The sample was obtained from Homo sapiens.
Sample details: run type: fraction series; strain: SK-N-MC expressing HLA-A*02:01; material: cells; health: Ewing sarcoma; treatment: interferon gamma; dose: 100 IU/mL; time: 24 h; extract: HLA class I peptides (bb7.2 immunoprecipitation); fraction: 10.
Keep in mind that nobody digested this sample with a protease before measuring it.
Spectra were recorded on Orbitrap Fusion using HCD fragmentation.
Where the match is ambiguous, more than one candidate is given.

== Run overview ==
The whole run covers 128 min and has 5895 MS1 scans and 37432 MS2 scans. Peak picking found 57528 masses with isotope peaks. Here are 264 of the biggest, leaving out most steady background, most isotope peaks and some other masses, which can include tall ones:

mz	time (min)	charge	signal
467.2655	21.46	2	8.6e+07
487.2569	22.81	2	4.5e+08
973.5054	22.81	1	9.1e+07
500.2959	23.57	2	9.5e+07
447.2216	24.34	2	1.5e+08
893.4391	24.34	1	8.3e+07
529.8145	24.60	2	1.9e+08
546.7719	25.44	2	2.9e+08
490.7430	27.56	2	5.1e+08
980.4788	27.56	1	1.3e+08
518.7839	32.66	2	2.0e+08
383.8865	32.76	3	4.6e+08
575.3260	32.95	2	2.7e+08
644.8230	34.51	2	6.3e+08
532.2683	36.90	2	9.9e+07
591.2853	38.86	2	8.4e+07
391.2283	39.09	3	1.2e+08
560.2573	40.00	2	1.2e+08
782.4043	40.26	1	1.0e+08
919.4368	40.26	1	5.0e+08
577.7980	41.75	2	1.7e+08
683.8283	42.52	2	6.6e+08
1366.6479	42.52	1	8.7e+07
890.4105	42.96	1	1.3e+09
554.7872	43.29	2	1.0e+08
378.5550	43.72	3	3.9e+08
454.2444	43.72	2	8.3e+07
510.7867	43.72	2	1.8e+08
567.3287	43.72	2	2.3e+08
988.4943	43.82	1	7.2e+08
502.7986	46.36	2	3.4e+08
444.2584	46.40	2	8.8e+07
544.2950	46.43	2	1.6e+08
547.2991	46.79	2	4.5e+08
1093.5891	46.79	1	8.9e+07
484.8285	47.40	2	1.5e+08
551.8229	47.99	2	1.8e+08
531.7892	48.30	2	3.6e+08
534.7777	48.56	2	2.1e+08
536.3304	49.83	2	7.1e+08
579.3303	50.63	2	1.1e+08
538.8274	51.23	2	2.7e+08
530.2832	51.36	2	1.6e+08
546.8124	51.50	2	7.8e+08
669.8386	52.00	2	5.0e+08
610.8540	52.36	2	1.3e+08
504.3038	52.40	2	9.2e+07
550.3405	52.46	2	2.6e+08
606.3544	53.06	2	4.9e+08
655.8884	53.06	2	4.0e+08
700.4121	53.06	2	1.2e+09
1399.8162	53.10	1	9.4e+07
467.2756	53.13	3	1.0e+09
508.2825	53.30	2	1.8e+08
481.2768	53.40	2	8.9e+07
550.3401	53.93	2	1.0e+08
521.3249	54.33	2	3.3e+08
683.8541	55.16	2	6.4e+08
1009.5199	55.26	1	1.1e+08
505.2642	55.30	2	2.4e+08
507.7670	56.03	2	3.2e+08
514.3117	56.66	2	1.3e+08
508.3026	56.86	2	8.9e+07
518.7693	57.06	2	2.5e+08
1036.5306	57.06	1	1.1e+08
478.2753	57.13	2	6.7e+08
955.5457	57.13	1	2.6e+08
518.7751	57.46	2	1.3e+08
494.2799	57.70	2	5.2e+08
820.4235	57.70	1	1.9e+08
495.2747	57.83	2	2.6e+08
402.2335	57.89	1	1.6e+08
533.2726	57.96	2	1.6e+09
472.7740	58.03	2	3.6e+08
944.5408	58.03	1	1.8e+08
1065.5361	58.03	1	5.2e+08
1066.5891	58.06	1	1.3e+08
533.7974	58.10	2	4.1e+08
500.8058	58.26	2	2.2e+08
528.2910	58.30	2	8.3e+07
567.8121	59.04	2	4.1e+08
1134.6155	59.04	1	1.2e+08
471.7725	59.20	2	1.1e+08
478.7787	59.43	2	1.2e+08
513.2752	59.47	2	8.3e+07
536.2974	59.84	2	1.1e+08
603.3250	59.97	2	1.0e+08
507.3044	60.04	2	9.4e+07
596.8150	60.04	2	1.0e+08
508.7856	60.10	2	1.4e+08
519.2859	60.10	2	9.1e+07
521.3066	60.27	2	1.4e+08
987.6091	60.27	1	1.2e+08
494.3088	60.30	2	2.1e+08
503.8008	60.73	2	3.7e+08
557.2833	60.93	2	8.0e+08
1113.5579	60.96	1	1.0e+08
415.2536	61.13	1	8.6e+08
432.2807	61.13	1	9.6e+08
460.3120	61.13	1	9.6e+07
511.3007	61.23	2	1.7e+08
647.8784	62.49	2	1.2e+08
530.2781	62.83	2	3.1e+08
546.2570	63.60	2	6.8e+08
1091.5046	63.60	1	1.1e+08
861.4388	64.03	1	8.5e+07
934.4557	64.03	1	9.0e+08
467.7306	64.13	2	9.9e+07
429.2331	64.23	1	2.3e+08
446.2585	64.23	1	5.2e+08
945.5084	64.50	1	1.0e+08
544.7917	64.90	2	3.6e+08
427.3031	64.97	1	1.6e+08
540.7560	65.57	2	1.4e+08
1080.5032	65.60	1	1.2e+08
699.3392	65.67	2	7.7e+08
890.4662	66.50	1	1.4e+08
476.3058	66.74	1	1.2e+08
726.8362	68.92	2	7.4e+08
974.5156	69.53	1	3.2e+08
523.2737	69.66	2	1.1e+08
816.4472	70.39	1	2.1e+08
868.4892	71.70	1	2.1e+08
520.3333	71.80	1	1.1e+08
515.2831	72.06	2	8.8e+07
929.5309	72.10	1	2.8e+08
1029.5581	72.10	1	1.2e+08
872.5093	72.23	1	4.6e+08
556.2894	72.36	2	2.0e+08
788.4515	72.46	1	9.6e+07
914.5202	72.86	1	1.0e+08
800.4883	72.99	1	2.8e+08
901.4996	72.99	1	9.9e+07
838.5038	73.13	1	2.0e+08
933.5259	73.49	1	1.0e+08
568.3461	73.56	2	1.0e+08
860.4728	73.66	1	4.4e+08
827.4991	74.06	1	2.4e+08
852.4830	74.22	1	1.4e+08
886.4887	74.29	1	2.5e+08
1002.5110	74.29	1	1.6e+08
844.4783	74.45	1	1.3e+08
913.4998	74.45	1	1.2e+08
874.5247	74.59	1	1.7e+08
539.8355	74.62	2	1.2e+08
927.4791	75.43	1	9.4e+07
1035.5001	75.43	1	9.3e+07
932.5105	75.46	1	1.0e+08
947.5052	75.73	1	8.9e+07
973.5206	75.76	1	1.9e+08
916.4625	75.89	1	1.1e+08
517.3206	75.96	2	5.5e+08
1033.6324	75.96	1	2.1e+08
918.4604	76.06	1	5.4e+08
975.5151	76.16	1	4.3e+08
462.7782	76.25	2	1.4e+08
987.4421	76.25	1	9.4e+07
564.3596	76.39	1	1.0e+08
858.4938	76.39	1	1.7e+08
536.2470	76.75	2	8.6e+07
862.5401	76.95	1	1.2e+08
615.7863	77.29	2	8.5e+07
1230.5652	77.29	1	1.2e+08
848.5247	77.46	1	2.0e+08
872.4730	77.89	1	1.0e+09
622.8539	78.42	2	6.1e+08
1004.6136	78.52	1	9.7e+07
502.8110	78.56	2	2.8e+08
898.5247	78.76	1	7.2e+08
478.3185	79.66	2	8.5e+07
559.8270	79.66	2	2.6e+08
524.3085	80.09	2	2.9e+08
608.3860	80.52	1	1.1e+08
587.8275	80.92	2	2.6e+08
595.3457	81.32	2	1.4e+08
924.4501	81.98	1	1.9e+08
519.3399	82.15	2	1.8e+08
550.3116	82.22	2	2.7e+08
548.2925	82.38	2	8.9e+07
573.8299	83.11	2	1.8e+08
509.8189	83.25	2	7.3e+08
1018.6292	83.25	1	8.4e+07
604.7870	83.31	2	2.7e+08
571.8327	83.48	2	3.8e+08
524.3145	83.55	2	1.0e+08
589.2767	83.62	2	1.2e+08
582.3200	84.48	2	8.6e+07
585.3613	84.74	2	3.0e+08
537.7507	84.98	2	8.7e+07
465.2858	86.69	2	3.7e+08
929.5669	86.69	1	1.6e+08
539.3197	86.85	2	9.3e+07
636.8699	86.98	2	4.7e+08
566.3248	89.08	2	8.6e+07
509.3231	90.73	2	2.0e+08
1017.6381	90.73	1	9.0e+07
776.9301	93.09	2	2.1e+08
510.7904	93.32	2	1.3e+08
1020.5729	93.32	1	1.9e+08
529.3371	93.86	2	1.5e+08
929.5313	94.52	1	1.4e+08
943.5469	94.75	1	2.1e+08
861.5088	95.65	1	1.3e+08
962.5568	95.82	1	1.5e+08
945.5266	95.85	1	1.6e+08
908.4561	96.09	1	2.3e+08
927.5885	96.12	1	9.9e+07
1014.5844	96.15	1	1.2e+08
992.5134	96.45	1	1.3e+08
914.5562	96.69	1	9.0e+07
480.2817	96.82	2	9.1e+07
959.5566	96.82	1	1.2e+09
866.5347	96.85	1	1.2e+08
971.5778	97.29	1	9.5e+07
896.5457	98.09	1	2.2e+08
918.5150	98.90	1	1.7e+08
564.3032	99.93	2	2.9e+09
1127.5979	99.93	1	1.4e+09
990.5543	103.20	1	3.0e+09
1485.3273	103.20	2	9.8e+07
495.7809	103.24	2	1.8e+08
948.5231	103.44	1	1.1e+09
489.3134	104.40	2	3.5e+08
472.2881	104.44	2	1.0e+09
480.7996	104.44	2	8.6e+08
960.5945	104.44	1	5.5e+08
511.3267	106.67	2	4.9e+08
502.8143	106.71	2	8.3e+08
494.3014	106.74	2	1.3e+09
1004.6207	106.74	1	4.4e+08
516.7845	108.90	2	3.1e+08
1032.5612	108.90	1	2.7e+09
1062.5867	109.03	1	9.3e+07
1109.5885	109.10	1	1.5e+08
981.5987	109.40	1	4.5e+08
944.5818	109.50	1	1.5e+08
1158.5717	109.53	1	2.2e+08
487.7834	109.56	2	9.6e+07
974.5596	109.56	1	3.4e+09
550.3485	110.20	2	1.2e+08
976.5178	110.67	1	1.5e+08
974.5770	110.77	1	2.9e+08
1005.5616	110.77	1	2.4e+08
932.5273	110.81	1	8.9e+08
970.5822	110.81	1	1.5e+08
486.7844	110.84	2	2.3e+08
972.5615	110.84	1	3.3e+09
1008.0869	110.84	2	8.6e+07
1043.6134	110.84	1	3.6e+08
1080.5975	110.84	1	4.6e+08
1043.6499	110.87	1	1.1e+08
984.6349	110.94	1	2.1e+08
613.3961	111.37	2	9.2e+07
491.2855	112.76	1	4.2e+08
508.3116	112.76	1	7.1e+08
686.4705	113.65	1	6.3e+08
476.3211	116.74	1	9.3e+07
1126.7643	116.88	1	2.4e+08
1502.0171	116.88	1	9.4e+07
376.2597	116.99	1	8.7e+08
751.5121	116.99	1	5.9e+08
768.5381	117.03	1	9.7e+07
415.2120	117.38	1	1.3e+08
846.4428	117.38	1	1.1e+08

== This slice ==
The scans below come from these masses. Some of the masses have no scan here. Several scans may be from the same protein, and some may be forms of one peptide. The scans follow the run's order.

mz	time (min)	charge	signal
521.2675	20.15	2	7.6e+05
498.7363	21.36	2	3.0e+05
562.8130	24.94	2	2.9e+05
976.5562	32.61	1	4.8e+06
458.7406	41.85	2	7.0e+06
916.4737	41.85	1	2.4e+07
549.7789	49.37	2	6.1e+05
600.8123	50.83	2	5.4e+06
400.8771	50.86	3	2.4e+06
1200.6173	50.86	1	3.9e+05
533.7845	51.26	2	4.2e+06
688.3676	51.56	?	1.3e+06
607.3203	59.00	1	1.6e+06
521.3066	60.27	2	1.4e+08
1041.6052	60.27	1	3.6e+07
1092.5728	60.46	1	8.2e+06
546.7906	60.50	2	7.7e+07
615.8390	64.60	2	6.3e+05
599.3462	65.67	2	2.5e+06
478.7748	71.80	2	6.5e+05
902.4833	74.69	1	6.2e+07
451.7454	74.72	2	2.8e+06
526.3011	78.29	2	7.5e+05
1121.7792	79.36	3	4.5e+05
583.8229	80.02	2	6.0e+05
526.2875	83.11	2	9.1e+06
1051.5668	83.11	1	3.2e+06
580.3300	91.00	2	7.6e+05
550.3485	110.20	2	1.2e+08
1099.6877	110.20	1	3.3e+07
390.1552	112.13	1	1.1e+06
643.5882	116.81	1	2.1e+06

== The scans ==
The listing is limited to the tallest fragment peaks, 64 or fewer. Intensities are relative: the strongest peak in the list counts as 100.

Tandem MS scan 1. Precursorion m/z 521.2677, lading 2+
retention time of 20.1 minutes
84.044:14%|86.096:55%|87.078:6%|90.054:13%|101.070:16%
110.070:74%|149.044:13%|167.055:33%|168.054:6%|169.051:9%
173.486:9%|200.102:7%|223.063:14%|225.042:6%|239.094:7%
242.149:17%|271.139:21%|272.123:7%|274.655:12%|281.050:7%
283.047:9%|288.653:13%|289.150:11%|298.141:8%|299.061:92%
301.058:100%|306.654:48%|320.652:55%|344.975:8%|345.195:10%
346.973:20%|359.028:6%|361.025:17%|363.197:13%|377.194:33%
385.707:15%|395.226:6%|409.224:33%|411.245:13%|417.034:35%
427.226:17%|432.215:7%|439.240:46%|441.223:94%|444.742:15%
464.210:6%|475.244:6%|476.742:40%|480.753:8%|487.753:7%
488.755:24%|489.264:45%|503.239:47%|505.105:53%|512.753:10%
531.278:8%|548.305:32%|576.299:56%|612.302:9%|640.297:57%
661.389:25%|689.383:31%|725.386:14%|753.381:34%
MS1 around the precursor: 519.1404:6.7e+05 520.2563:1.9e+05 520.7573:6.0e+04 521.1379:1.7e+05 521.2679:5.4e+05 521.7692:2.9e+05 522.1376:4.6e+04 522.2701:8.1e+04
First choice: RM(+15.99)AQHLQAA
Confidence: 0.99
Runners-up: -
Fragment matches: 441.223 [b7++] | 110.070 [imm(H)] | 640.297 [b5] | 576.299 [b5-CH4SO] | 86.096 [imm(L/I)] | 320.652 [b5++] | 503.239 [b4] | 439.240 [b4-CH4SO] | 489.264 [precursor-CH4SO++] | 476.742 [b8++] | 753.381 [b6] | 377.194 [b6++] | 689.383 [b6-CH4SO] | 271.139 [y3-H2O] | 101.070 [imm(Q)] | 84.044 [imm(Q-NH3)] | 725.386 [a6] | 90.054 [y1] | 289.150 [y3] | 512.753 [precursor-NH3++] | 612.302 [a5] | 432.215 [b7-H2O++] | 272.123 [y3-NH3] | 475.244 [a4]

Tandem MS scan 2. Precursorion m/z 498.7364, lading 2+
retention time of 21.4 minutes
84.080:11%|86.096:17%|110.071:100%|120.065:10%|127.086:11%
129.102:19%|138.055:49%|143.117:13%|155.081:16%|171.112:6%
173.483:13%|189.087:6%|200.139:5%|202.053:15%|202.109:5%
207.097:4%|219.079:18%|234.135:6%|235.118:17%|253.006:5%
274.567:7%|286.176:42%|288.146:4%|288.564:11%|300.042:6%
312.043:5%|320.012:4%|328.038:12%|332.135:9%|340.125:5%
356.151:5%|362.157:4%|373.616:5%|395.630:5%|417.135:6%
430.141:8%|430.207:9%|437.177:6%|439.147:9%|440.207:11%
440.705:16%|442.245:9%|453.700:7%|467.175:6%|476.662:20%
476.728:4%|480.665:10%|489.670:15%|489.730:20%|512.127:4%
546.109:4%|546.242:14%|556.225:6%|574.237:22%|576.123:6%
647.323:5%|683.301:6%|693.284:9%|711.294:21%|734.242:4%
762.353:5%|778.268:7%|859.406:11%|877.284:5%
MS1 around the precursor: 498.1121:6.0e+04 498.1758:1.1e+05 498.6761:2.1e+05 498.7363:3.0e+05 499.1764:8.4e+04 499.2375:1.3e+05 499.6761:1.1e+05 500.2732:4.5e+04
First choice: HPDSHHPGL
Confidence: 0.99
Runners-up: -
Fragment matches: 110.071 [imm(H)] | 286.176 [y3] | 574.237 [b5] | 711.294 [b6] | 489.730 [precursor-H2O++] | 235.118 [b2] | 86.096 [imm(L/I)] | 155.081 [int. PG] | 546.242 [a5] | 859.406 [y8] | 127.086 [int. PG-CO] | 332.135 [b3-H2O] | 430.207 [y8++] | 693.284 [b6-H2O] | 556.225 [b5-H2O] | 683.301 [a6] | 171.112 [y2-H2O] | 437.177 [b4] | 340.125 [int. DSH] | 647.323 [y6] | 762.353 [y7] | 356.151 [b6++] | 362.157 [int. SHH]

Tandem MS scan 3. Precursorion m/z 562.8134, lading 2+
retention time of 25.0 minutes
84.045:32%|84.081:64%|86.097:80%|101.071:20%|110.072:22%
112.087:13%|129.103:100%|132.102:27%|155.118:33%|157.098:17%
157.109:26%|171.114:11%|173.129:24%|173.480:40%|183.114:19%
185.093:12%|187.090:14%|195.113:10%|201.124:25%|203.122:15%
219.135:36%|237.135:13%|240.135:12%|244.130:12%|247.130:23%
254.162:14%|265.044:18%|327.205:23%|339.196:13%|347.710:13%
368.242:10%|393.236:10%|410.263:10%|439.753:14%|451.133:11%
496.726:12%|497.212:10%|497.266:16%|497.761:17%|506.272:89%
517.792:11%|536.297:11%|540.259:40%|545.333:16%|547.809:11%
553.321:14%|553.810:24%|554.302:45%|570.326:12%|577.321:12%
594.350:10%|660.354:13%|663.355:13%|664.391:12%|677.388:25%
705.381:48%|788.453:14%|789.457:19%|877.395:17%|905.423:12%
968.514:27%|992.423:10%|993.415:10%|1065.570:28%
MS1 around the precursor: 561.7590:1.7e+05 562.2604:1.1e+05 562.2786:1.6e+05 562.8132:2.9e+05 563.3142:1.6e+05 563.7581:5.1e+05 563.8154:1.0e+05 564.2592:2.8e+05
First choice: RPRPSQPSSL
Confidence: 0.95
Runners-up: -
Fragment matches: 86.097 [imm(L/I)] | 705.381 [b6-NH3] | 554.302 [precursor-NH3++] | 219.135 [y2] | 84.045 [imm(Q-NH3)] | 132.102 [y1] | 968.514 [y9] | 201.124 [y2-H2O] | 553.810 [precursor-H2O++] | 101.071 [imm(Q)] | 497.266 [b9++] | 254.162 [b2] | 112.087 [imm(R-NH3)] | 237.135 [b2-NH3] | 663.355 [int. PRPSQP] | 577.321 [b5-NH3] | 393.236 [b3-NH3] | 594.350 [b5] | 410.263 [b3]

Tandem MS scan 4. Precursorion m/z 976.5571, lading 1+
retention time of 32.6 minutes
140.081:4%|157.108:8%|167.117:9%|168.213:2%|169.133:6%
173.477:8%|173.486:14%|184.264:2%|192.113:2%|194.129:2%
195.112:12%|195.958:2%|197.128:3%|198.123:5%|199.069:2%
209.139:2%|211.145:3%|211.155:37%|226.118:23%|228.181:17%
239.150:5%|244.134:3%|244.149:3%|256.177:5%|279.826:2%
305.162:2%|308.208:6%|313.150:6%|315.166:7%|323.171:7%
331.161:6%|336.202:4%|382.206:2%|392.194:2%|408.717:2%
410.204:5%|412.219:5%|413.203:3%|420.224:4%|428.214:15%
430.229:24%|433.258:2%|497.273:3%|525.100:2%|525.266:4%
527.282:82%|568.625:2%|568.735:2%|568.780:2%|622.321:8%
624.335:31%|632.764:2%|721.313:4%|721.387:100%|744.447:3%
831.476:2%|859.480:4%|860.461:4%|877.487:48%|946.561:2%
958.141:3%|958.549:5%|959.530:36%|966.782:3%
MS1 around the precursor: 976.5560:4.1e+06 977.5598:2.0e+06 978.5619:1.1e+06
First choice: RVPPPPQSV
Confidence: 0.99
Runners-up: -
Fragment matches: 721.387 [y7] | 527.282 [y5] | 959.530 [precursor-NH3] | 624.335 [y6] | 430.229 [y4] | 226.118 [int. PQ] | 228.181 [a2] | 195.112 [int. PP] | 167.117 [int. PP-CO] | 315.166 [y3-H2O] | 323.171 [int. PPQ] | 313.150 [int. PQS] | 169.133 [int. VP-CO] | 256.177 [b2] | 412.219 [y4-H2O] | 198.123 [int. PQ-CO] | 958.549 [precursor-H2O] | 410.204 [int. PPQS] | 420.224 [int. PPPQ] | 859.480 [b8] | 413.203 [y4-NH3] | 197.128 [int. VP] | 433.258 [b4-NH3]

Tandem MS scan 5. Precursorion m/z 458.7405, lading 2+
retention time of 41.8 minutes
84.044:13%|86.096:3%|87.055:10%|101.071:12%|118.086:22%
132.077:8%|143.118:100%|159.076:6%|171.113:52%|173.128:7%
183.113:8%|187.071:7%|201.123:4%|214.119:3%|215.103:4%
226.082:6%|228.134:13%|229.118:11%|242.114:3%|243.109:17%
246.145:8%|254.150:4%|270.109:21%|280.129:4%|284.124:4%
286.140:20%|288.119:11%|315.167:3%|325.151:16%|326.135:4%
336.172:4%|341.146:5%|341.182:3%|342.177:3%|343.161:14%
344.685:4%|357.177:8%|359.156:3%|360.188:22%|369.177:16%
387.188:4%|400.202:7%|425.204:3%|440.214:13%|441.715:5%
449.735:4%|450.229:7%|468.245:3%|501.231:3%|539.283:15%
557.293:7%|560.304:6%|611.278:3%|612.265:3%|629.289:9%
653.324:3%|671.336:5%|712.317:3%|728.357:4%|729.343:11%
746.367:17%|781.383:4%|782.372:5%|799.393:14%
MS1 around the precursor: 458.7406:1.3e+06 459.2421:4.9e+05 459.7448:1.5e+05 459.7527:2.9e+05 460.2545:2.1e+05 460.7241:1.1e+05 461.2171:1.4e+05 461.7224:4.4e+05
First choice: AVDATVNQV
Confidence: 0.99
Runners-up: -
Fragment matches: 143.118 [a2] | 171.113 [b2] | 360.188 [y3] | 118.086 [y1] | 270.109 [int. DAT-H2O] | 286.140 [b3] | 243.109 [int. NQ] | 746.367 [y7] | 539.283 [b6-H2O] | 343.161 [y3-NH3] | 799.393 [b8] | 228.134 [y2-H2O] | 84.044 [imm(Q-NH3)] | 440.214 [b5-H2O] | 101.071 [imm(Q)] | 288.119 [int. DAT] | 229.118 [y2-NH3] | 729.343 [y7-NH3] | 87.055 [imm(N)] | 183.113 [int. TV-H2O] | 246.145 [y2] | 357.177 [b4] | 450.229 [precursor-NH3++] | 557.293 [b6] | 187.071 [int. DA] | 173.128 [int. TV-CO] | 560.304 [y5] | 159.076 [int. DA-CO] | 671.336 [b7] | 782.372 [b8-NH3] | 449.735 [precursor-H2O++] | 387.188 [int. VDAT] | 728.357 [y7-H2O] | 781.383 [b8-H2O] | 215.103 [int. VD] | 201.123 [int. TV] | 342.177 [y3-H2O] | 214.119 [int. VN] | 315.167 [int. TVN] | 653.324 [b7-H2O]

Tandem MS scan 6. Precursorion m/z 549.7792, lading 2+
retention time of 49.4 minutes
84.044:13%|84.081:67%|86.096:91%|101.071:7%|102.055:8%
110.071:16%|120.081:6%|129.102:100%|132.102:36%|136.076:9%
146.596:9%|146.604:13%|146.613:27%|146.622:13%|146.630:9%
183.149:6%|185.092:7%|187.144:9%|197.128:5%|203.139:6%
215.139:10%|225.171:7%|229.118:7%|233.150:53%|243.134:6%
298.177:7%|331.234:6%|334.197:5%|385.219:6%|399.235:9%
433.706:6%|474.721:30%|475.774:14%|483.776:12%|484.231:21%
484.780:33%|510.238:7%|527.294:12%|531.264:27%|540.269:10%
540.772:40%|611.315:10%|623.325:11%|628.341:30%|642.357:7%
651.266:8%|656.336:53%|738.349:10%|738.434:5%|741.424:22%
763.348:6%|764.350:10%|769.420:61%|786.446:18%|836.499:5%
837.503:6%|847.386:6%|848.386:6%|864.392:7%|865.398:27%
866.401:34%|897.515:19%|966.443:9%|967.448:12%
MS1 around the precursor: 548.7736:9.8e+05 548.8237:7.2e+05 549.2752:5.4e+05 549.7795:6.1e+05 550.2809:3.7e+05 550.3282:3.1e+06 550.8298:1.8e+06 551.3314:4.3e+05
First choice: KM(+15.99)AYLDQTL
Confidence: 0.99
Runners-up: -
Fragment matches: 86.096 [imm(L/I)] | 84.081 [imm(K-NH3)] | 233.150 [y2] | 540.772 [precursor-H2O++] | 132.102 [y1] | 866.401 [b7] | 484.231 [b8++] | 84.044 [imm(Q-NH3)] | 967.448 [b8] | 623.325 [b5] | 738.349 [b6] | 215.139 [y2-H2O] | 136.076 [imm(Y)] | 101.071 [imm(Q)] | 510.238 [b4] | 433.706 [b7++]

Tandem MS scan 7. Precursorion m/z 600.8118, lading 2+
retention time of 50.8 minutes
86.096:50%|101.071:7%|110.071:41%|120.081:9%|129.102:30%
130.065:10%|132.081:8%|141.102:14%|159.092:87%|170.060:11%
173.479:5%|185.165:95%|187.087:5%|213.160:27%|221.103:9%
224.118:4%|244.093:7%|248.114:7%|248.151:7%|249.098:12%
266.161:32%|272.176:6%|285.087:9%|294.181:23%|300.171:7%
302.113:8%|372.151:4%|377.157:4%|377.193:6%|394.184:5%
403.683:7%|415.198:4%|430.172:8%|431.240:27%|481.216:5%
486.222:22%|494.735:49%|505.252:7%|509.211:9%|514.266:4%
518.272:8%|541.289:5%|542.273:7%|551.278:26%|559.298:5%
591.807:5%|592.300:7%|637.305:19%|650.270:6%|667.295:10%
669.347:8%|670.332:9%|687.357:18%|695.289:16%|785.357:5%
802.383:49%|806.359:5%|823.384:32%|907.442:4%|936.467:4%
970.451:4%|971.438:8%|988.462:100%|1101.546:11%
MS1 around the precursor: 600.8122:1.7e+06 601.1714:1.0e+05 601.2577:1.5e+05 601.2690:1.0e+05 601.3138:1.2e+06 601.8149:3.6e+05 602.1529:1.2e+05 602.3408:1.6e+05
First choice: VLWDQQHKF
Confidence: 0.99
Runners-up: -
Fragment matches: 988.462 [y7] | 185.165 [a2] | 159.092 [imm(W)] | 86.096 [imm(L/I)] | 802.383 [y6] | 494.735 [y7++] | 110.071 [imm(H)] | 266.161 [int. HK] | 431.240 [y3] | 213.160 [b2] | 551.278 [y8++] | 294.181 [y2] | 486.222 [y7-NH3++] | 687.357 [y5] | 1101.546 [y8] | 509.211 [int. DQQH] | 670.332 [y5-NH3] | 120.081 [imm(F)] | 302.113 [int. WD] | 518.272 [b8++] | 971.438 [y7-NH3] | 430.172 [int. WDQ] | 592.300 [precursor-NH3++] | 101.071 [imm(Q)] | 244.093 [int. DQ] | 542.273 [y4-NH3] | 300.171 [int. LW] | 272.176 [int. LW-CO] | 785.357 [y6-NH3] | 541.289 [y4-H2O] | 591.807 [precursor-H2O++] | 394.184 [int. QQH] | 559.298 [y4] | 907.442 [b7] | 415.198 [int. LWD] | 372.151 [int. DQQ] | 970.451 [y7-H2O] | 514.266 [b4]

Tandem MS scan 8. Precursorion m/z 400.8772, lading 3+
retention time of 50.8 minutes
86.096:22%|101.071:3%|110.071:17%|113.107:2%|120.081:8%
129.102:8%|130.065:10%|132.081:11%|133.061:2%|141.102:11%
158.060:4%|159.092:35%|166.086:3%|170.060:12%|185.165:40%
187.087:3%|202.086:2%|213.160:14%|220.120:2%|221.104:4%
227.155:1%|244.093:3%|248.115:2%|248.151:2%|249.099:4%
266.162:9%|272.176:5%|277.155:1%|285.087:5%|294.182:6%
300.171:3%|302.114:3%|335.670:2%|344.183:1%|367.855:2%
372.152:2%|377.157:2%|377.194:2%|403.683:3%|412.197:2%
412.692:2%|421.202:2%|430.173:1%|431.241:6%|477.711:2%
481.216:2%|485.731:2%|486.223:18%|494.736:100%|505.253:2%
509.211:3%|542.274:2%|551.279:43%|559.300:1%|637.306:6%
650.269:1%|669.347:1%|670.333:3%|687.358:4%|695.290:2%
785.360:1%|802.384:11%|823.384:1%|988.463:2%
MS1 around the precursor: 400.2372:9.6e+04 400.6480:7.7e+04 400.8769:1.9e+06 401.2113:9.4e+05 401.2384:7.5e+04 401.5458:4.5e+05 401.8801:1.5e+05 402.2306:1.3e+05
Same neutral mass as scan 7, in a different charge state and at about the same time. Recurring here: that scan's y2, y3, y4, y5, y6, y7, y7++ and y8++.
First choice: VLWDQQHKF
Confidence: 0.99
Runners-up: -
Fragment matches: 494.736 [y7++] | 551.279 [y8++] | 185.165 [a2] | 159.092 [imm(W)] | 86.096 [imm(L/I)] | 486.223 [y7-NH3++] | 110.071 [imm(H)] | 213.160 [b2] | 802.384 [y6] | 266.162 [int. HK] | 120.081 [imm(F)] | 431.241 [y3] | 294.182 [y2] | 272.176 [int. LW-CO] | 687.358 [y5] | 244.093 [int. DQ] | 509.211 [int. DQQH] | 302.114 [int. WD] | 300.171 [int. LW] | 166.086 [y1] | 670.333 [y5-NH3] | 101.071 [imm(Q)] | 372.152 [int. DQQ] | 542.274 [y4-NH3] | 988.463 [y7] | 367.855 [y8+++] | 485.731 [y7-H2O++] | 335.670 [y5-NH3++] | 344.183 [y5++] | 277.155 [y2-NH3] | 785.360 [y6-NH3] | 430.173 [int. WDQ] | 559.300 [y4]

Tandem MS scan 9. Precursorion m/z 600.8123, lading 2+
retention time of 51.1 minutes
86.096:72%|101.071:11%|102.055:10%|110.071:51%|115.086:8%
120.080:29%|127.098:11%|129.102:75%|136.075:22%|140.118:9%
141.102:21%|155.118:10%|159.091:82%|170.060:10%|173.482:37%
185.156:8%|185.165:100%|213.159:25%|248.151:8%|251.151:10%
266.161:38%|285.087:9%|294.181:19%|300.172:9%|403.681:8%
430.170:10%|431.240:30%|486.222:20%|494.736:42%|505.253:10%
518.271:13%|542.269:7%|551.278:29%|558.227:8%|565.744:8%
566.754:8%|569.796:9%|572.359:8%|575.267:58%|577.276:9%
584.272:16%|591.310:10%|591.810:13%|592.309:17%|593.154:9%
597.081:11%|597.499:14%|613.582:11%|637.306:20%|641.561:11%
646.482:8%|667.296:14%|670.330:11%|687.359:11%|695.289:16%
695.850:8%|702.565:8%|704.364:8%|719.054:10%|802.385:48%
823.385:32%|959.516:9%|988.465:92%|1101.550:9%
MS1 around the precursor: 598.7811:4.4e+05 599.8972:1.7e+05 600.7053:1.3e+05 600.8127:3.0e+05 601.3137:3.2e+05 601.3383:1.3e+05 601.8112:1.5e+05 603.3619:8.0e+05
The same neutral mass as scan 8, in a different charge state and at about the same time. Recurring here: scan 8's b2, y2, y3, y5, y6, y7, y7++ and y8++.
First choice: VLWDQQHKF
Confidence: 0.99
Runners-up: -
Fragment matches: 185.165 [a2] | 988.465 [y7] | 159.091 [imm(W)] | 86.096 [imm(L/I)] | 110.071 [imm(H)] | 802.385 [y6] | 494.736 [y7++] | 266.161 [int. HK] | 431.240 [y3] | 551.278 [y8++] | 120.080 [imm(F)] | 213.159 [b2] | 486.222 [y7-NH3++] | 294.181 [y2] | 592.309 [precursor-H2O++ isotope] | 518.271 [b8++] | 591.810 [precursor-H2O++] | 687.359 [y5] | 670.330 [y5-NH3] | 101.071 [imm(Q)] | 430.170 [int. WDQ] | 300.172 [int. LW] | 1101.550 [y8] | 558.227 [int. WDQQ] | 542.269 [y4-NH3]

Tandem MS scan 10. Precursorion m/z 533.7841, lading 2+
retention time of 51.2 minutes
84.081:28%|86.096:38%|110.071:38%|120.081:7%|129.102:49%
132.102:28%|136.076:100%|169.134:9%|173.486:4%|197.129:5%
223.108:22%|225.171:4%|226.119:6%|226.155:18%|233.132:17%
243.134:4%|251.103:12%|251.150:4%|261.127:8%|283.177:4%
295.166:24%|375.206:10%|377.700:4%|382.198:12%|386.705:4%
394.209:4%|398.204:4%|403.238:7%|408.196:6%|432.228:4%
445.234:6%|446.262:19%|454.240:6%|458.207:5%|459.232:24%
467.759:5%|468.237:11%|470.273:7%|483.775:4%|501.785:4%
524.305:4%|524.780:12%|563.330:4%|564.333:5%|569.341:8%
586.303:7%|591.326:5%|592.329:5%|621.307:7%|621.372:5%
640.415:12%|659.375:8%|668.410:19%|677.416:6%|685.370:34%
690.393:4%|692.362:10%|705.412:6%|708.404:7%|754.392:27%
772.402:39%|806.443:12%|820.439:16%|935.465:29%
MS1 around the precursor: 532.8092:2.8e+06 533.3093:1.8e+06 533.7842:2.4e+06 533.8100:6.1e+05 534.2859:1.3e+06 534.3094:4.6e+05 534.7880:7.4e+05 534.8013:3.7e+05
First choice: KVM(+15.99)GPGVSYL
Confidence: 0.99
Runners-up: -
Fragment matches: 136.076 [imm(Y)] | 772.402 [b8] | 86.096 [imm(L/I)] | 685.370 [b7] | 935.465 [b9] | 84.081 [imm(K-NH3)] | 132.102 [y1] | 754.392 [b8-H2O] | 459.232 [b9-H2O++] | 295.166 [y2] | 223.108 [int. SY-CO] | 251.103 [int. SY] | 524.780 [precursor-H2O++] | 382.198 [y3] | 468.237 [b9++] | 375.206 [b3] | 692.362 [y7] | 586.303 [b6] | 708.404 [b8-CH4SO] | 621.372 [b7-CH4SO] | 377.700 [b8-H2O++] | 501.785 [precursor-CH4SO++] | 432.228 [b4] | 386.705 [b8++]
Probable second peptide in the scan: M(+15.99)LFGGVPKTT (2+, m/z 533.78): 261.127 [b2] | 408.196 [b3] | 446.262 [y4] | 621.307 [b6] | 659.375 [y7] | 806.443 [y8]

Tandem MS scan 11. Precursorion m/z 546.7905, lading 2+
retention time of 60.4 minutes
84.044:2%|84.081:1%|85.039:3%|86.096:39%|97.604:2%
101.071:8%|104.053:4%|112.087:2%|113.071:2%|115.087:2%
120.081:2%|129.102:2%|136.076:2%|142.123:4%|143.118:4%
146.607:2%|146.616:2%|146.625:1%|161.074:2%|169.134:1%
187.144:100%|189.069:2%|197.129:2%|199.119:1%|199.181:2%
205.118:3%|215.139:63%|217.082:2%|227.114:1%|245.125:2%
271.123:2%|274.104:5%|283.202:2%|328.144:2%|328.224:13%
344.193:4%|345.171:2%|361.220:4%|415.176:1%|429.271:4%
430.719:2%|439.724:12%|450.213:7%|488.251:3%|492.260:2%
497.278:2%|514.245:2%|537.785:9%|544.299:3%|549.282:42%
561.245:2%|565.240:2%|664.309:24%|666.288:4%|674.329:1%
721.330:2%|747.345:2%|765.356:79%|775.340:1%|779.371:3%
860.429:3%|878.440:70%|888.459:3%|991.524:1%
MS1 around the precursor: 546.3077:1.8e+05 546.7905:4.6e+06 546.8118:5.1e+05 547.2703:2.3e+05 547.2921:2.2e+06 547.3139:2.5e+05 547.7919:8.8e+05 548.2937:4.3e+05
First choice: TLITDGMRSV
Confidence: 0.99
Runners-up: -
Fragment matches: 187.144 [a2] | 765.356 [y7] | 878.440 [y8] | 215.139 [b2] | 549.282 [y5] | 86.096 [imm(L/I)] | 664.309 [y6] | 328.224 [b3] | 439.724 [y8++] | 537.785 [precursor-H2O++] | 274.104 [int. TDG] | 429.271 [b4] | 344.193 [y3-NH3] | 361.220 [y3] | 104.053 [imm(M)] | 205.118 [y2] | 488.251 [b9++] | 888.459 [b8] | 860.429 [y8-H2O] | 544.299 [b5] | 345.171 [int. GMR] | 492.260 [y4] | 189.069 [int. GM] | 161.074 [int. GM-CO] | 747.345 [y7-H2O] | 112.087 [imm(R-NH3)] | 430.719 [y8-H2O++] | 217.082 [int. TD] | 197.129 [b2-H2O] | 991.524 [y9]

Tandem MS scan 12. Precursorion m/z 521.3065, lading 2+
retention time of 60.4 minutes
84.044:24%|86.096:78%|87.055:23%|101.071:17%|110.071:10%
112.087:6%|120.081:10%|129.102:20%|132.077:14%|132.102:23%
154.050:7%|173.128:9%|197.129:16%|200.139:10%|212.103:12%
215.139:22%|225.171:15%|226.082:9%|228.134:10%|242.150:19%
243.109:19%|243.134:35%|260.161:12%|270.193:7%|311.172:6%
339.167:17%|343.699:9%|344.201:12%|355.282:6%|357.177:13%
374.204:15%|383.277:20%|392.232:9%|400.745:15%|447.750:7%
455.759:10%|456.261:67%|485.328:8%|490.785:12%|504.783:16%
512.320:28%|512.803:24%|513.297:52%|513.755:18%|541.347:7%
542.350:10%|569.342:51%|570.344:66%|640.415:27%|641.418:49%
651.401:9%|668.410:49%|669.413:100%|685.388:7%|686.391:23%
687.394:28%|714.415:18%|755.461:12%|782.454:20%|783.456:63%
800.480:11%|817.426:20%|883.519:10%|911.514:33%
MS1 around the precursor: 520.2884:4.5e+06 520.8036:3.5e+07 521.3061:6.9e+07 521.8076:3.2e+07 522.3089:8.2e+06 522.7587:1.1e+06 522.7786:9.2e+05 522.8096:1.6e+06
First choice: RLLEGVNQL
Confidence: 0.99
Runners-up: -
Fragment matches: 86.096 [imm(L/I)] | 569.342 [b5] | 668.410 [b6] | 243.134 [y2-NH3] | 512.320 [b4] | 640.415 [a6] | 84.044 [imm(E-H2O)] | 132.102 [y1] | 87.055 [imm(N)] | 383.277 [b3] | 782.454 [b7] | 242.150 [y2-H2O] | 101.071 [imm(Q)] | 374.204 [y3] | 357.177 [y3-NH3] | 260.161 [y2] | 455.759 [b8++] | 270.193 [b2] | 541.347 [a5] | 355.282 [a3] | 112.087 [imm(R-NH3)]

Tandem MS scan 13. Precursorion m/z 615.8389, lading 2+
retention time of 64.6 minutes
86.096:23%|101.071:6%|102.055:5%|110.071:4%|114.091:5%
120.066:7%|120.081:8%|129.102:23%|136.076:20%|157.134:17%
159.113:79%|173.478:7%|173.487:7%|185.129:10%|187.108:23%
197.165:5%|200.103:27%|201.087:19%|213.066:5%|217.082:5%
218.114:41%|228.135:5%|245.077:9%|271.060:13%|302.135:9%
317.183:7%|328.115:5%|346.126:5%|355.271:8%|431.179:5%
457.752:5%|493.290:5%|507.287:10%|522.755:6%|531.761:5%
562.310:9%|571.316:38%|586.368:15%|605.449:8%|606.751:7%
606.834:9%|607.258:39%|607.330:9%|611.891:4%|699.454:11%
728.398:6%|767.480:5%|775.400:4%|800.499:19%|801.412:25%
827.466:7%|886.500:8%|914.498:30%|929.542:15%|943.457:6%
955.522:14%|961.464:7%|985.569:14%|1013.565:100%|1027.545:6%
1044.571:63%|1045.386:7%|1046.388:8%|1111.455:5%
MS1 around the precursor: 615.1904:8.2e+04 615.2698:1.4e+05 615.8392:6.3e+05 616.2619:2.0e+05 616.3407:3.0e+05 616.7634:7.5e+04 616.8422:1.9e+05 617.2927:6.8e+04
First choice: SVDETLRLVQA
Confidence: 0.99
Runners-up: -
Fragment matches: 1013.565 [b9] | 159.113 [a2] | 1044.571 [y9] | 218.114 [y2] | 571.316 [b10++] | 914.498 [b8] | 200.103 [y2-H2O] | 801.412 [b7] | 86.096 [imm(L/I)] | 187.108 [b2] | 800.499 [y7] | 201.087 [y2-NH3] | 586.368 [y5] | 929.542 [y8] | 985.569 [a9] | 699.454 [y6] | 507.287 [b9++] | 245.077 [int. DE] | 607.330 [precursor-NH3++] | 562.310 [b10-H2O++] | 302.135 [b3] | 606.834 [precursor-H2O++] | 886.500 [a8] | 317.183 [y3] | 1027.545 [y9-NH3] | 101.071 [imm(Q)] | 328.115 [int. DET-H2O] | 102.055 [imm(E)] | 228.135 [int. VQ] | 457.752 [b8++] | 346.126 [int. DET] | 217.082 [int. DE-CO] | 431.179 [b4]

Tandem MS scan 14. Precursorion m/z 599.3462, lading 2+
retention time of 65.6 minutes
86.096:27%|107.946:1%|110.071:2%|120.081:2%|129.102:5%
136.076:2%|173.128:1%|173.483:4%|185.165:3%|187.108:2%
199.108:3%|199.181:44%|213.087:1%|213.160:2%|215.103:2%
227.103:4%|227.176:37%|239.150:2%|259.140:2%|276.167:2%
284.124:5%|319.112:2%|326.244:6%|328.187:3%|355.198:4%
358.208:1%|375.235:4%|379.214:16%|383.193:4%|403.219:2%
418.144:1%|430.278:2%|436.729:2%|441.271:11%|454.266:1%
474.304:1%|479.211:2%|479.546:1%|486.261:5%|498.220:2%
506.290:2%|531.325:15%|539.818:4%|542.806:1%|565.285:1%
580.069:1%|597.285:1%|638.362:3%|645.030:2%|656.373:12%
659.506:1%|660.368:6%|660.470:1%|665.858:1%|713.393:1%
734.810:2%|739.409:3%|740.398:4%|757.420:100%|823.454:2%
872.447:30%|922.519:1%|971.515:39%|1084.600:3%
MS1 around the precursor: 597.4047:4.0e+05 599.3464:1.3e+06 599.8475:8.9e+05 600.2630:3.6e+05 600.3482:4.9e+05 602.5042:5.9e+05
First choice: LLVDPEGVVRT
Confidence: 0.99
Runners-up: -
Fragment matches: 757.420 [y7] | 199.181 [a2] | 971.515 [y9] | 227.176 [b2] | 872.447 [y8] | 86.096 [imm(L/I)] | 379.214 [y7++] | 531.325 [y5] | 441.271 [b4] | 326.244 [b3] | 660.368 [y6] | 486.261 [y9++] | 284.124 [int. PEG] | 383.193 [int. PEGV] | 227.103 [int. PE] | 539.818 [b10++] | 740.398 [y7-NH3] | 375.235 [y3] | 199.108 [int. PE-CO] | 638.362 [int. PEGVVR] | 328.187 [int. LVD] | 1084.600 [y10] | 739.409 [y7-H2O] | 185.165 [int. LV-CO] | 276.167 [y2] | 259.140 [y2-NH3] | 823.454 [b8] | 213.160 [int. LV] | 215.103 [int. VD] | 436.729 [y8++] | 187.108 [int. VD-CO] | 213.087 [int. DP] | 474.304 [y4] | 358.208 [y3-NH3] | 542.806 [y10++] | 922.519 [b9]

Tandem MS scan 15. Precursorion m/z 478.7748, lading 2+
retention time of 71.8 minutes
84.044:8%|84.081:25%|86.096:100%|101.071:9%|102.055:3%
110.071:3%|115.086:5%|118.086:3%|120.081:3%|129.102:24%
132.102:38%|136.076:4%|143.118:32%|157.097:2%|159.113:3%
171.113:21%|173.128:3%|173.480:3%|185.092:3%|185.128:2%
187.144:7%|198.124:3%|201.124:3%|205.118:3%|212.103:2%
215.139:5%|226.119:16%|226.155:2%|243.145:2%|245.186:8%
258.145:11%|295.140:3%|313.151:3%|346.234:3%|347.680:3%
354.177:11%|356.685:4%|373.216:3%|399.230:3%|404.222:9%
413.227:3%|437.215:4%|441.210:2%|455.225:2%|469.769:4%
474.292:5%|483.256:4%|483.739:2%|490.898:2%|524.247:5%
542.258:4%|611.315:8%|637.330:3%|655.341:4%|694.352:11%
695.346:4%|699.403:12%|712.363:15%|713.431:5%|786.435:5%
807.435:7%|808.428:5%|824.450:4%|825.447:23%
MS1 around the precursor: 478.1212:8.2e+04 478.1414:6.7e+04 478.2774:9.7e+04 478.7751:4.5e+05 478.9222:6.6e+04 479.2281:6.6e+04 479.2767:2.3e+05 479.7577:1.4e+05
First choice: PQQTSLGLL
Confidence: 0.60
Runners-up: GLSPQQTLL (confidence 0.30)
Fragment matches (first sequence): 86.096 [imm(L/I)] | 132.102 [y1] | 143.118 [int. LG-CO] | 825.447 [b8] | 171.113 [int. LG] | 226.119 [b2] | 712.363 [b7] | 258.145 [int. SLG] | 694.352 [b7-H2O] | 354.177 [b3] | 101.071 [imm(Q)] | 84.044 [imm(Q-NH3)] | 245.186 [y2] | 807.435 [b8-H2O] | 524.247 [b5-H2O] | 655.341 [b6] | 437.215 [b4-H2O] | 469.769 [precursor-H2O++] | 542.258 [b5] | 637.330 [b6-H2O] | 173.128 [int. SL-CO] | 201.124 [int. SL] | 198.124 [a2] | 455.225 [b4]

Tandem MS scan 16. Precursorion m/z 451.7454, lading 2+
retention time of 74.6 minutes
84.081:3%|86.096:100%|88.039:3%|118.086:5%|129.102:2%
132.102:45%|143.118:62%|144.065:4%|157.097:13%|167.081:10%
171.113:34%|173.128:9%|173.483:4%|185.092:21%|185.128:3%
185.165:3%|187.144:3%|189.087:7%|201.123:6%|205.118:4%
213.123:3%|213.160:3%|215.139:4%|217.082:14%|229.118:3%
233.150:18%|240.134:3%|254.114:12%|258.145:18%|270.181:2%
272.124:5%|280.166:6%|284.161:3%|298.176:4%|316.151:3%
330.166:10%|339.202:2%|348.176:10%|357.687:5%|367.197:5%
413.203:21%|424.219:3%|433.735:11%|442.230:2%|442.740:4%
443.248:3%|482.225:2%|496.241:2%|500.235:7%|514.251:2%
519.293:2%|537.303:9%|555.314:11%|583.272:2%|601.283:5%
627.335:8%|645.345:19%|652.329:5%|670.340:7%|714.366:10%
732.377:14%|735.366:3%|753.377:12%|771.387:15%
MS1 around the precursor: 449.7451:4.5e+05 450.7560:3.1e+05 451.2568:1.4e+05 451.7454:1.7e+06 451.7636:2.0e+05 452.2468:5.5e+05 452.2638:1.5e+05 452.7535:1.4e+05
First choice: GLSPSIDTL
Confidence: 0.99
Runners-up: -
Fragment matches: 86.096 [imm(L/I)] | 143.118 [a2] | 132.102 [y1] | 171.113 [b2] | 413.203 [int. PSID] | 185.092 [int. SP] | 645.345 [y6] | 258.145 [b3] | 233.150 [y2] | 771.387 [b8] | 217.082 [int. DT] | 732.377 [y7] | 157.097 [int. SP-CO] | 254.114 [int. SPS-H2O] | 753.377 [b8-H2O] | 555.314 [b6] | 714.366 [y7-H2O] | 348.176 [y3] | 330.166 [y3-H2O] | 167.081 [int. SP-H2O] | 537.303 [b6-H2O] | 173.128 [int. LS-CO] | 627.335 [y6-H2O] | 670.340 [b7] | 189.087 [int. DT-CO] | 201.123 [int. LS] | 280.166 [int. LSP-H2O] | 272.124 [int. SPS] | 652.329 [b7-H2O] | 215.139 [y2-H2O] | 442.740 [precursor-H2O++] | 298.176 [int. LSP] | 443.248 [y4-H2O] | 229.118 [int. ID] | 316.151 [int. SID] | 88.039 [imm(D)] | 424.219 [b5-H2O] | 240.134 [b3-H2O] | 442.230 [b5] | 514.251 [int. PSIDT]

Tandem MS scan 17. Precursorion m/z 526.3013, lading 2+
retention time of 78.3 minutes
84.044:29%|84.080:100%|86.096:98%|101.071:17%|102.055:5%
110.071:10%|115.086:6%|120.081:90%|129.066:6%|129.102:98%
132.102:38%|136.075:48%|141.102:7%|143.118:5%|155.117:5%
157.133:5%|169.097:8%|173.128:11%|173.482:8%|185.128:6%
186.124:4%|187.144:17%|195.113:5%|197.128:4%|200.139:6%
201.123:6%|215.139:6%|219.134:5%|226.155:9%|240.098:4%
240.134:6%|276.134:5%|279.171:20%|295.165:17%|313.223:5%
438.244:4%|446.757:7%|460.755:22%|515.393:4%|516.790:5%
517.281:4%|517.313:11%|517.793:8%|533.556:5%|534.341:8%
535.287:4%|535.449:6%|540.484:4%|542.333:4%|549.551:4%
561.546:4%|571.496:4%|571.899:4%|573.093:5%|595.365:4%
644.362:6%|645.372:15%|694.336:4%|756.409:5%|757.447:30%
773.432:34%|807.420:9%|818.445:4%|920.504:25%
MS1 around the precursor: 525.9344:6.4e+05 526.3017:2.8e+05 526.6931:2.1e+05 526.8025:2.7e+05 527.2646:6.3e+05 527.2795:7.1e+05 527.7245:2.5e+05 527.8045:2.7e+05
First choice: KLAGFQQFL
Confidence: 0.99
Runners-up: -
Fragment matches: 84.080 [imm(K-NH3)] | 86.096 [imm(L/I)] | 120.081 [imm(F)] | 132.102 [y1] | 773.432 [b7] | 84.044 [imm(Q-NH3)] | 920.504 [b8] | 460.755 [b8++] | 279.171 [y2] | 101.071 [imm(Q)] | 645.372 [b6] | 517.313 [b5] | 517.793 [precursor-NH3++] | 756.409 [b7-NH3] | 313.223 [b3] | 276.134 [int. AGF] | 517.281 [y4-H2O] | 535.287 [y4]

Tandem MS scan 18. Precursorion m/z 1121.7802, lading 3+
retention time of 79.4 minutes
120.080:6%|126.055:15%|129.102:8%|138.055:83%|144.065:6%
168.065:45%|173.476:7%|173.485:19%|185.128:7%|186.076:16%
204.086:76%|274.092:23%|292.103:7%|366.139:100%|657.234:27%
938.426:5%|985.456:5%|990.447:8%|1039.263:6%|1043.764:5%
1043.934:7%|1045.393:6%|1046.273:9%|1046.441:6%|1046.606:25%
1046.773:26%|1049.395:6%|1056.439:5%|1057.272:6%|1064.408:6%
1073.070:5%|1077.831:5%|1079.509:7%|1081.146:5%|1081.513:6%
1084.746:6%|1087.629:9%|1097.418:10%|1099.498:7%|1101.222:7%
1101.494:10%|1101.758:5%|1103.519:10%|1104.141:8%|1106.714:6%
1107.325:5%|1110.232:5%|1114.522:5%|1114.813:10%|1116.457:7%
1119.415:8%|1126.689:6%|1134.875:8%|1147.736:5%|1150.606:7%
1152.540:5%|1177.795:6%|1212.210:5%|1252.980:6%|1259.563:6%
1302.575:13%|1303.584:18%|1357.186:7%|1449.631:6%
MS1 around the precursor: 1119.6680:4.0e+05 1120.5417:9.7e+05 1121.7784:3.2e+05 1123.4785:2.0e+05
First choice: none found

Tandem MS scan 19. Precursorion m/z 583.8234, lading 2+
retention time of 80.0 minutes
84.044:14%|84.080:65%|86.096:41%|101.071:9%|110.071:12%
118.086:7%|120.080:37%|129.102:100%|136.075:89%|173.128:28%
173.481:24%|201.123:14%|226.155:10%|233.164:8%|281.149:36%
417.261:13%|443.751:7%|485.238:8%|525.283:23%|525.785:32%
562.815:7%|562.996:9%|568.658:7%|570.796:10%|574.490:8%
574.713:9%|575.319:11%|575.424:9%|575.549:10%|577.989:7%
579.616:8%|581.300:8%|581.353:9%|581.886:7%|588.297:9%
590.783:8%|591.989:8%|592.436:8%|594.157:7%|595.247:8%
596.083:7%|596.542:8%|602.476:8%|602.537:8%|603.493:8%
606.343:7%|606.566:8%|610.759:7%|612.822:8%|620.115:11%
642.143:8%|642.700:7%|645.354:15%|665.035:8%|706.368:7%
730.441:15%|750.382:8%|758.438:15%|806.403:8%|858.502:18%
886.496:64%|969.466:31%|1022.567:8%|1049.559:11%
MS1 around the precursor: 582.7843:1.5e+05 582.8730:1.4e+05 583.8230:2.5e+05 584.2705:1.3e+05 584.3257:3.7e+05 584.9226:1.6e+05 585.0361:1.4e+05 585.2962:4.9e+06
First choice: FLRPMLQYV
Confidence: 0.98
Runners-up: -
Fragment matches: 136.075 [imm(Y)] | 886.496 [b7] | 86.096 [imm(L/I)] | 120.080 [imm(F)] | 281.149 [y2] | 525.283 [b8++] | 858.502 [a7] | 645.354 [b5] | 758.438 [b6] | 730.441 [a6] | 84.044 [imm(Q-NH3)] | 417.261 [b3] | 1049.559 [b8] | 101.071 [imm(Q)] | 750.382 [y6] | 233.164 [a2] | 118.086 [y1] | 443.751 [b7++]

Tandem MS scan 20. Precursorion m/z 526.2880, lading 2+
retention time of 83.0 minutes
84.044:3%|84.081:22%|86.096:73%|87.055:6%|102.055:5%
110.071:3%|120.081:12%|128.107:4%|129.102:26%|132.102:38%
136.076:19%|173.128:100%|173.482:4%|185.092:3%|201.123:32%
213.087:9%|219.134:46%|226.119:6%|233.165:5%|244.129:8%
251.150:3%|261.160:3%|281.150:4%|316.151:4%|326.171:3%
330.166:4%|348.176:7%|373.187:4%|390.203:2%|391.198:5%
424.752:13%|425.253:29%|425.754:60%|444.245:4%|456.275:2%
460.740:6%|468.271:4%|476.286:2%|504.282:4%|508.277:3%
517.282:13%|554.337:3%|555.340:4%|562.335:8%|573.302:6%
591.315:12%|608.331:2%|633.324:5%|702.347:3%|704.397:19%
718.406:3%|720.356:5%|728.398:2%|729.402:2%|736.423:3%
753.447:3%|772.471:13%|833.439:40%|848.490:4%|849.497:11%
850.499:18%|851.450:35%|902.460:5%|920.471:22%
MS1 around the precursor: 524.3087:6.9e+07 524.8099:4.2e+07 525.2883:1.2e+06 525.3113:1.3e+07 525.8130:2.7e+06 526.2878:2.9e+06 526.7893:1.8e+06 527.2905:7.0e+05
First choice: SLDKFIESI
Confidence: 0.99
Runners-up: -
Fragment matches: 173.128 [a2] | 86.096 [imm(L/I)] | 219.134 [y2] | 833.439 [b7] | 132.102 [y1] | 851.450 [y7] | 201.123 [b2] | 84.081 [imm(K-NH3)] | 920.471 [b8] | 704.397 [b6] | 517.282 [precursor-H2O++] | 120.081 [imm(F)] | 591.315 [b5] | 244.129 [int. DK] | 348.176 [y3] | 460.740 [b8++] | 573.302 [b5-H2O] | 902.460 [b8-H2O] | 102.055 [imm(E)] | 391.198 [int. DKF] | 233.165 [int. FI-CO] | 444.245 [b4] | 330.166 [y3-H2O] | 504.282 [int. LDKF] | 316.151 [b3] | 84.044 [imm(E-H2O)] | 261.160 [int. FI] | 736.423 [y6] | 718.406 [y6-H2O] | 608.331 [y5] | 390.203 [int. FIE]

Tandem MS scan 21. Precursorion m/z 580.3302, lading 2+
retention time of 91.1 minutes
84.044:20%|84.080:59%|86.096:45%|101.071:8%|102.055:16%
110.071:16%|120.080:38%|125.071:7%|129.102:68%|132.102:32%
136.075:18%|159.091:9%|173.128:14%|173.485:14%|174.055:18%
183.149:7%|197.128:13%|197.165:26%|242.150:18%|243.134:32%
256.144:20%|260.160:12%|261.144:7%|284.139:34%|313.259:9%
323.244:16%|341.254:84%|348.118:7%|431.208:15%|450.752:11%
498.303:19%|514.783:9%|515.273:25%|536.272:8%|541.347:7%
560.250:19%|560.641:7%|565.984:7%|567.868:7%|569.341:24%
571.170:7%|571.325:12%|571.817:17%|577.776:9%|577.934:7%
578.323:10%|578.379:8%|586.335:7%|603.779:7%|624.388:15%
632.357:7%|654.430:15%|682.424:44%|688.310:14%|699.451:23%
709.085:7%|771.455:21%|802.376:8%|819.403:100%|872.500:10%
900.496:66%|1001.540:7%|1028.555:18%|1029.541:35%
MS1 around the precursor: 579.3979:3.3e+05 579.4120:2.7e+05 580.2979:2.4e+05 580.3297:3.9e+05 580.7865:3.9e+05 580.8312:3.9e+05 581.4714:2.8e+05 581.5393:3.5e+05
First choice: KVLPWFEQL
Confidence: 0.99
Runners-up: -
Fragment matches: 819.403 [y6] | 341.254 [b3] | 900.496 [b7] | 84.080 [imm(K-NH3)] | 86.096 [imm(L/I)] | 120.080 [imm(F)] | 284.139 [int. PW] | 243.134 [y2-NH3] | 132.102 [y1] | 771.455 [b6] | 256.144 [int. PW-CO] | 84.044 [imm(E-H2O)] | 560.250 [int. PWFE] | 242.150 [y2-H2O] | 1028.555 [b8] | 571.817 [precursor-NH3++] | 323.244 [b3-H2O] | 102.055 [imm(E)] | 431.208 [int. PWF] | 624.388 [b5] | 688.310 [int. PWFEQ] | 260.160 [y2] | 571.325 [precursor-H2O++] | 450.752 [b7++] | 872.500 [a7] | 514.783 [b8++] | 159.091 [imm(W)] | 313.259 [a3] | 536.272 [y4] | 802.376 [y6-NH3] | 101.071 [imm(Q)]

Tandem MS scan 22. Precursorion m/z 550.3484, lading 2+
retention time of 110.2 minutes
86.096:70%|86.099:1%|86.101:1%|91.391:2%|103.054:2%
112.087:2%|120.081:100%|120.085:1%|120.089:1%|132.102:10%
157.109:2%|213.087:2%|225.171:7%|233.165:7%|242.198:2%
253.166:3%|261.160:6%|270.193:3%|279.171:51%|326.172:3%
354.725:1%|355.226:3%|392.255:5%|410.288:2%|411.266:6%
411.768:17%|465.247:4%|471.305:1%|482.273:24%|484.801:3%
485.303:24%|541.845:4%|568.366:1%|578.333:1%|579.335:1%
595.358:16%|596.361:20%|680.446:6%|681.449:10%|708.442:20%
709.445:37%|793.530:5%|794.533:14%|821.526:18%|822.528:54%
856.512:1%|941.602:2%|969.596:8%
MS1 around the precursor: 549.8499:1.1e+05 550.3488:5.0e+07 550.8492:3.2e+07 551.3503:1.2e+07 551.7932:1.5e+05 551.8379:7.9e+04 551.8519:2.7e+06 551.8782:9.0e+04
First choice: RLPDLIIFL
Confidence: 0.99
Runners-up: -
Fragment matches: 120.081 [imm(F)] | 86.096 [imm(L/I)] | 279.171 [y2] | 482.273 [b4] | 708.442 [b6] | 821.526 [b7] | 595.358 [b5] | 132.102 [y1] | 680.446 [a6] | 261.160 [y2-H2O] | 411.266 [b7++] | 793.530 [a7] | 392.255 [y3] | 465.247 [b4-NH3] | 484.801 [b8++] | 270.193 [b2] | 253.166 [b2-NH3] | 326.172 [int. LPD] | 213.087 [int. PD] | 242.198 [a2] | 112.087 [imm(R-NH3)] | 354.725 [b6++] | 578.333 [b5-NH3]

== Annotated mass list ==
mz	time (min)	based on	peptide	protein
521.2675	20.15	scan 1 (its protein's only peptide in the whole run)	RM(+15.99)AQHLQAA	IMP3 (rests on one peptide)
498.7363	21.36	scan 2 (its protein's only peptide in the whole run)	HPDSHHPGL	GATA2 (rests on one peptide)
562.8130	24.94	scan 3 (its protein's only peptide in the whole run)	RPRPSQPSSL	ALK (rests on one peptide)
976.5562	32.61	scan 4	RVPPPPQSV	SHC1
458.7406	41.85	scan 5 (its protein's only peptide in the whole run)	AVDATVNQV	PDIA6 (rests on one peptide)
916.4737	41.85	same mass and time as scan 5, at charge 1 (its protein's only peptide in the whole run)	AVDATVNQV	PDIA6 (rests on one peptide)
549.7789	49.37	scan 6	KM(+15.99)AYLDQTL	DDX11 (or a close relative)
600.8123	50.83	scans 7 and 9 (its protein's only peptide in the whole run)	VLWDQQHKF	SERPING1 (rests on one peptide)
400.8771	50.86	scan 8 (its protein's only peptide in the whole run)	VLWDQQHKF	SERPING1 (rests on one peptide)
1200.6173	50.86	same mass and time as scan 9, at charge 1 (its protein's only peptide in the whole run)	VLWDQQHKF	SERPING1 (rests on one peptide)
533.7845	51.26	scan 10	KVM(+15.99)GPGVSYL	SHC1
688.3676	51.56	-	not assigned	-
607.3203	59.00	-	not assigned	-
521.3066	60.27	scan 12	RLLEGVNQL	CPSF1
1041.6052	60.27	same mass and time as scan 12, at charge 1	RLLEGVNQL	CPSF1
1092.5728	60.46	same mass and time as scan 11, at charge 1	TLITDGMRSV	CPSF1
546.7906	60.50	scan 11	TLITDGMRSV	CPSF1
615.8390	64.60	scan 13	SVDETLRLVQA	PRDX4 (or a close relative)
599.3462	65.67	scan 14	LLVDPEGVVRT	SHC1 (or a close relative)
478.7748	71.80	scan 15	PQQTSLGLL (uncertain)	-
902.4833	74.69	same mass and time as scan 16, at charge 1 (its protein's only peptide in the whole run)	GLSPSIDTL	PPP2CA (or a close relative) (rests on one peptide)
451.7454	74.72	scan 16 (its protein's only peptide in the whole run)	GLSPSIDTL	PPP2CA (or a close relative) (rests on one peptide)
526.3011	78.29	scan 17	KLAGFQQFL	DDX11 (or a close relative)
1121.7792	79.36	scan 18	not assigned	-
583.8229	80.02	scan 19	FLRPMLQYV	IPO5
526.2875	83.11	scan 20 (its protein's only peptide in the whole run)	SLDKFIESI	RMND1 (rests on one peptide)
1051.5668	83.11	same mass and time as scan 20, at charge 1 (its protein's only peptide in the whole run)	SLDKFIESI	RMND1 (rests on one peptide)
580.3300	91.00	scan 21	KVLPWFEQL	IPO5
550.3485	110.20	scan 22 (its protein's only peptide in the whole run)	RLPDLIIFL	MRPS2 (rests on one peptide)
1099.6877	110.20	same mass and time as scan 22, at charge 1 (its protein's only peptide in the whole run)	RLPDLIIFL	MRPS2 (rests on one peptide)
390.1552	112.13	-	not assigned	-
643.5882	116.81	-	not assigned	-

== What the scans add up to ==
- Scans 4, 10 and 14: 3 peptides of SHC-transforming protein 1 (SHC1, P29353). These scans cover residues 154-163, 469-477 and 534-544 of its 583 residues. 1 of the peptides could also come from a close relative.
- Scans 6 and 17: 2 peptides of ATP-dependent DNA helicase DDX11 (DDX11, Q96FC9). These scans cover residues 526-534 and 811-819 of its 970 residues. Each could also come from a close relative.
- Scans 11 and 12: 2 peptides of Cleavage and polyadenylation specificity factor subunit 1 (CPSF1, Q10570). These scans cover residues 348-357 and 627-635 of its 1443 residues.
- Scans 19 and 21: 2 peptides of Importin-5 (IPO5, O00410). These scans cover residues 856-864 and 906-914 of its 1097 residues.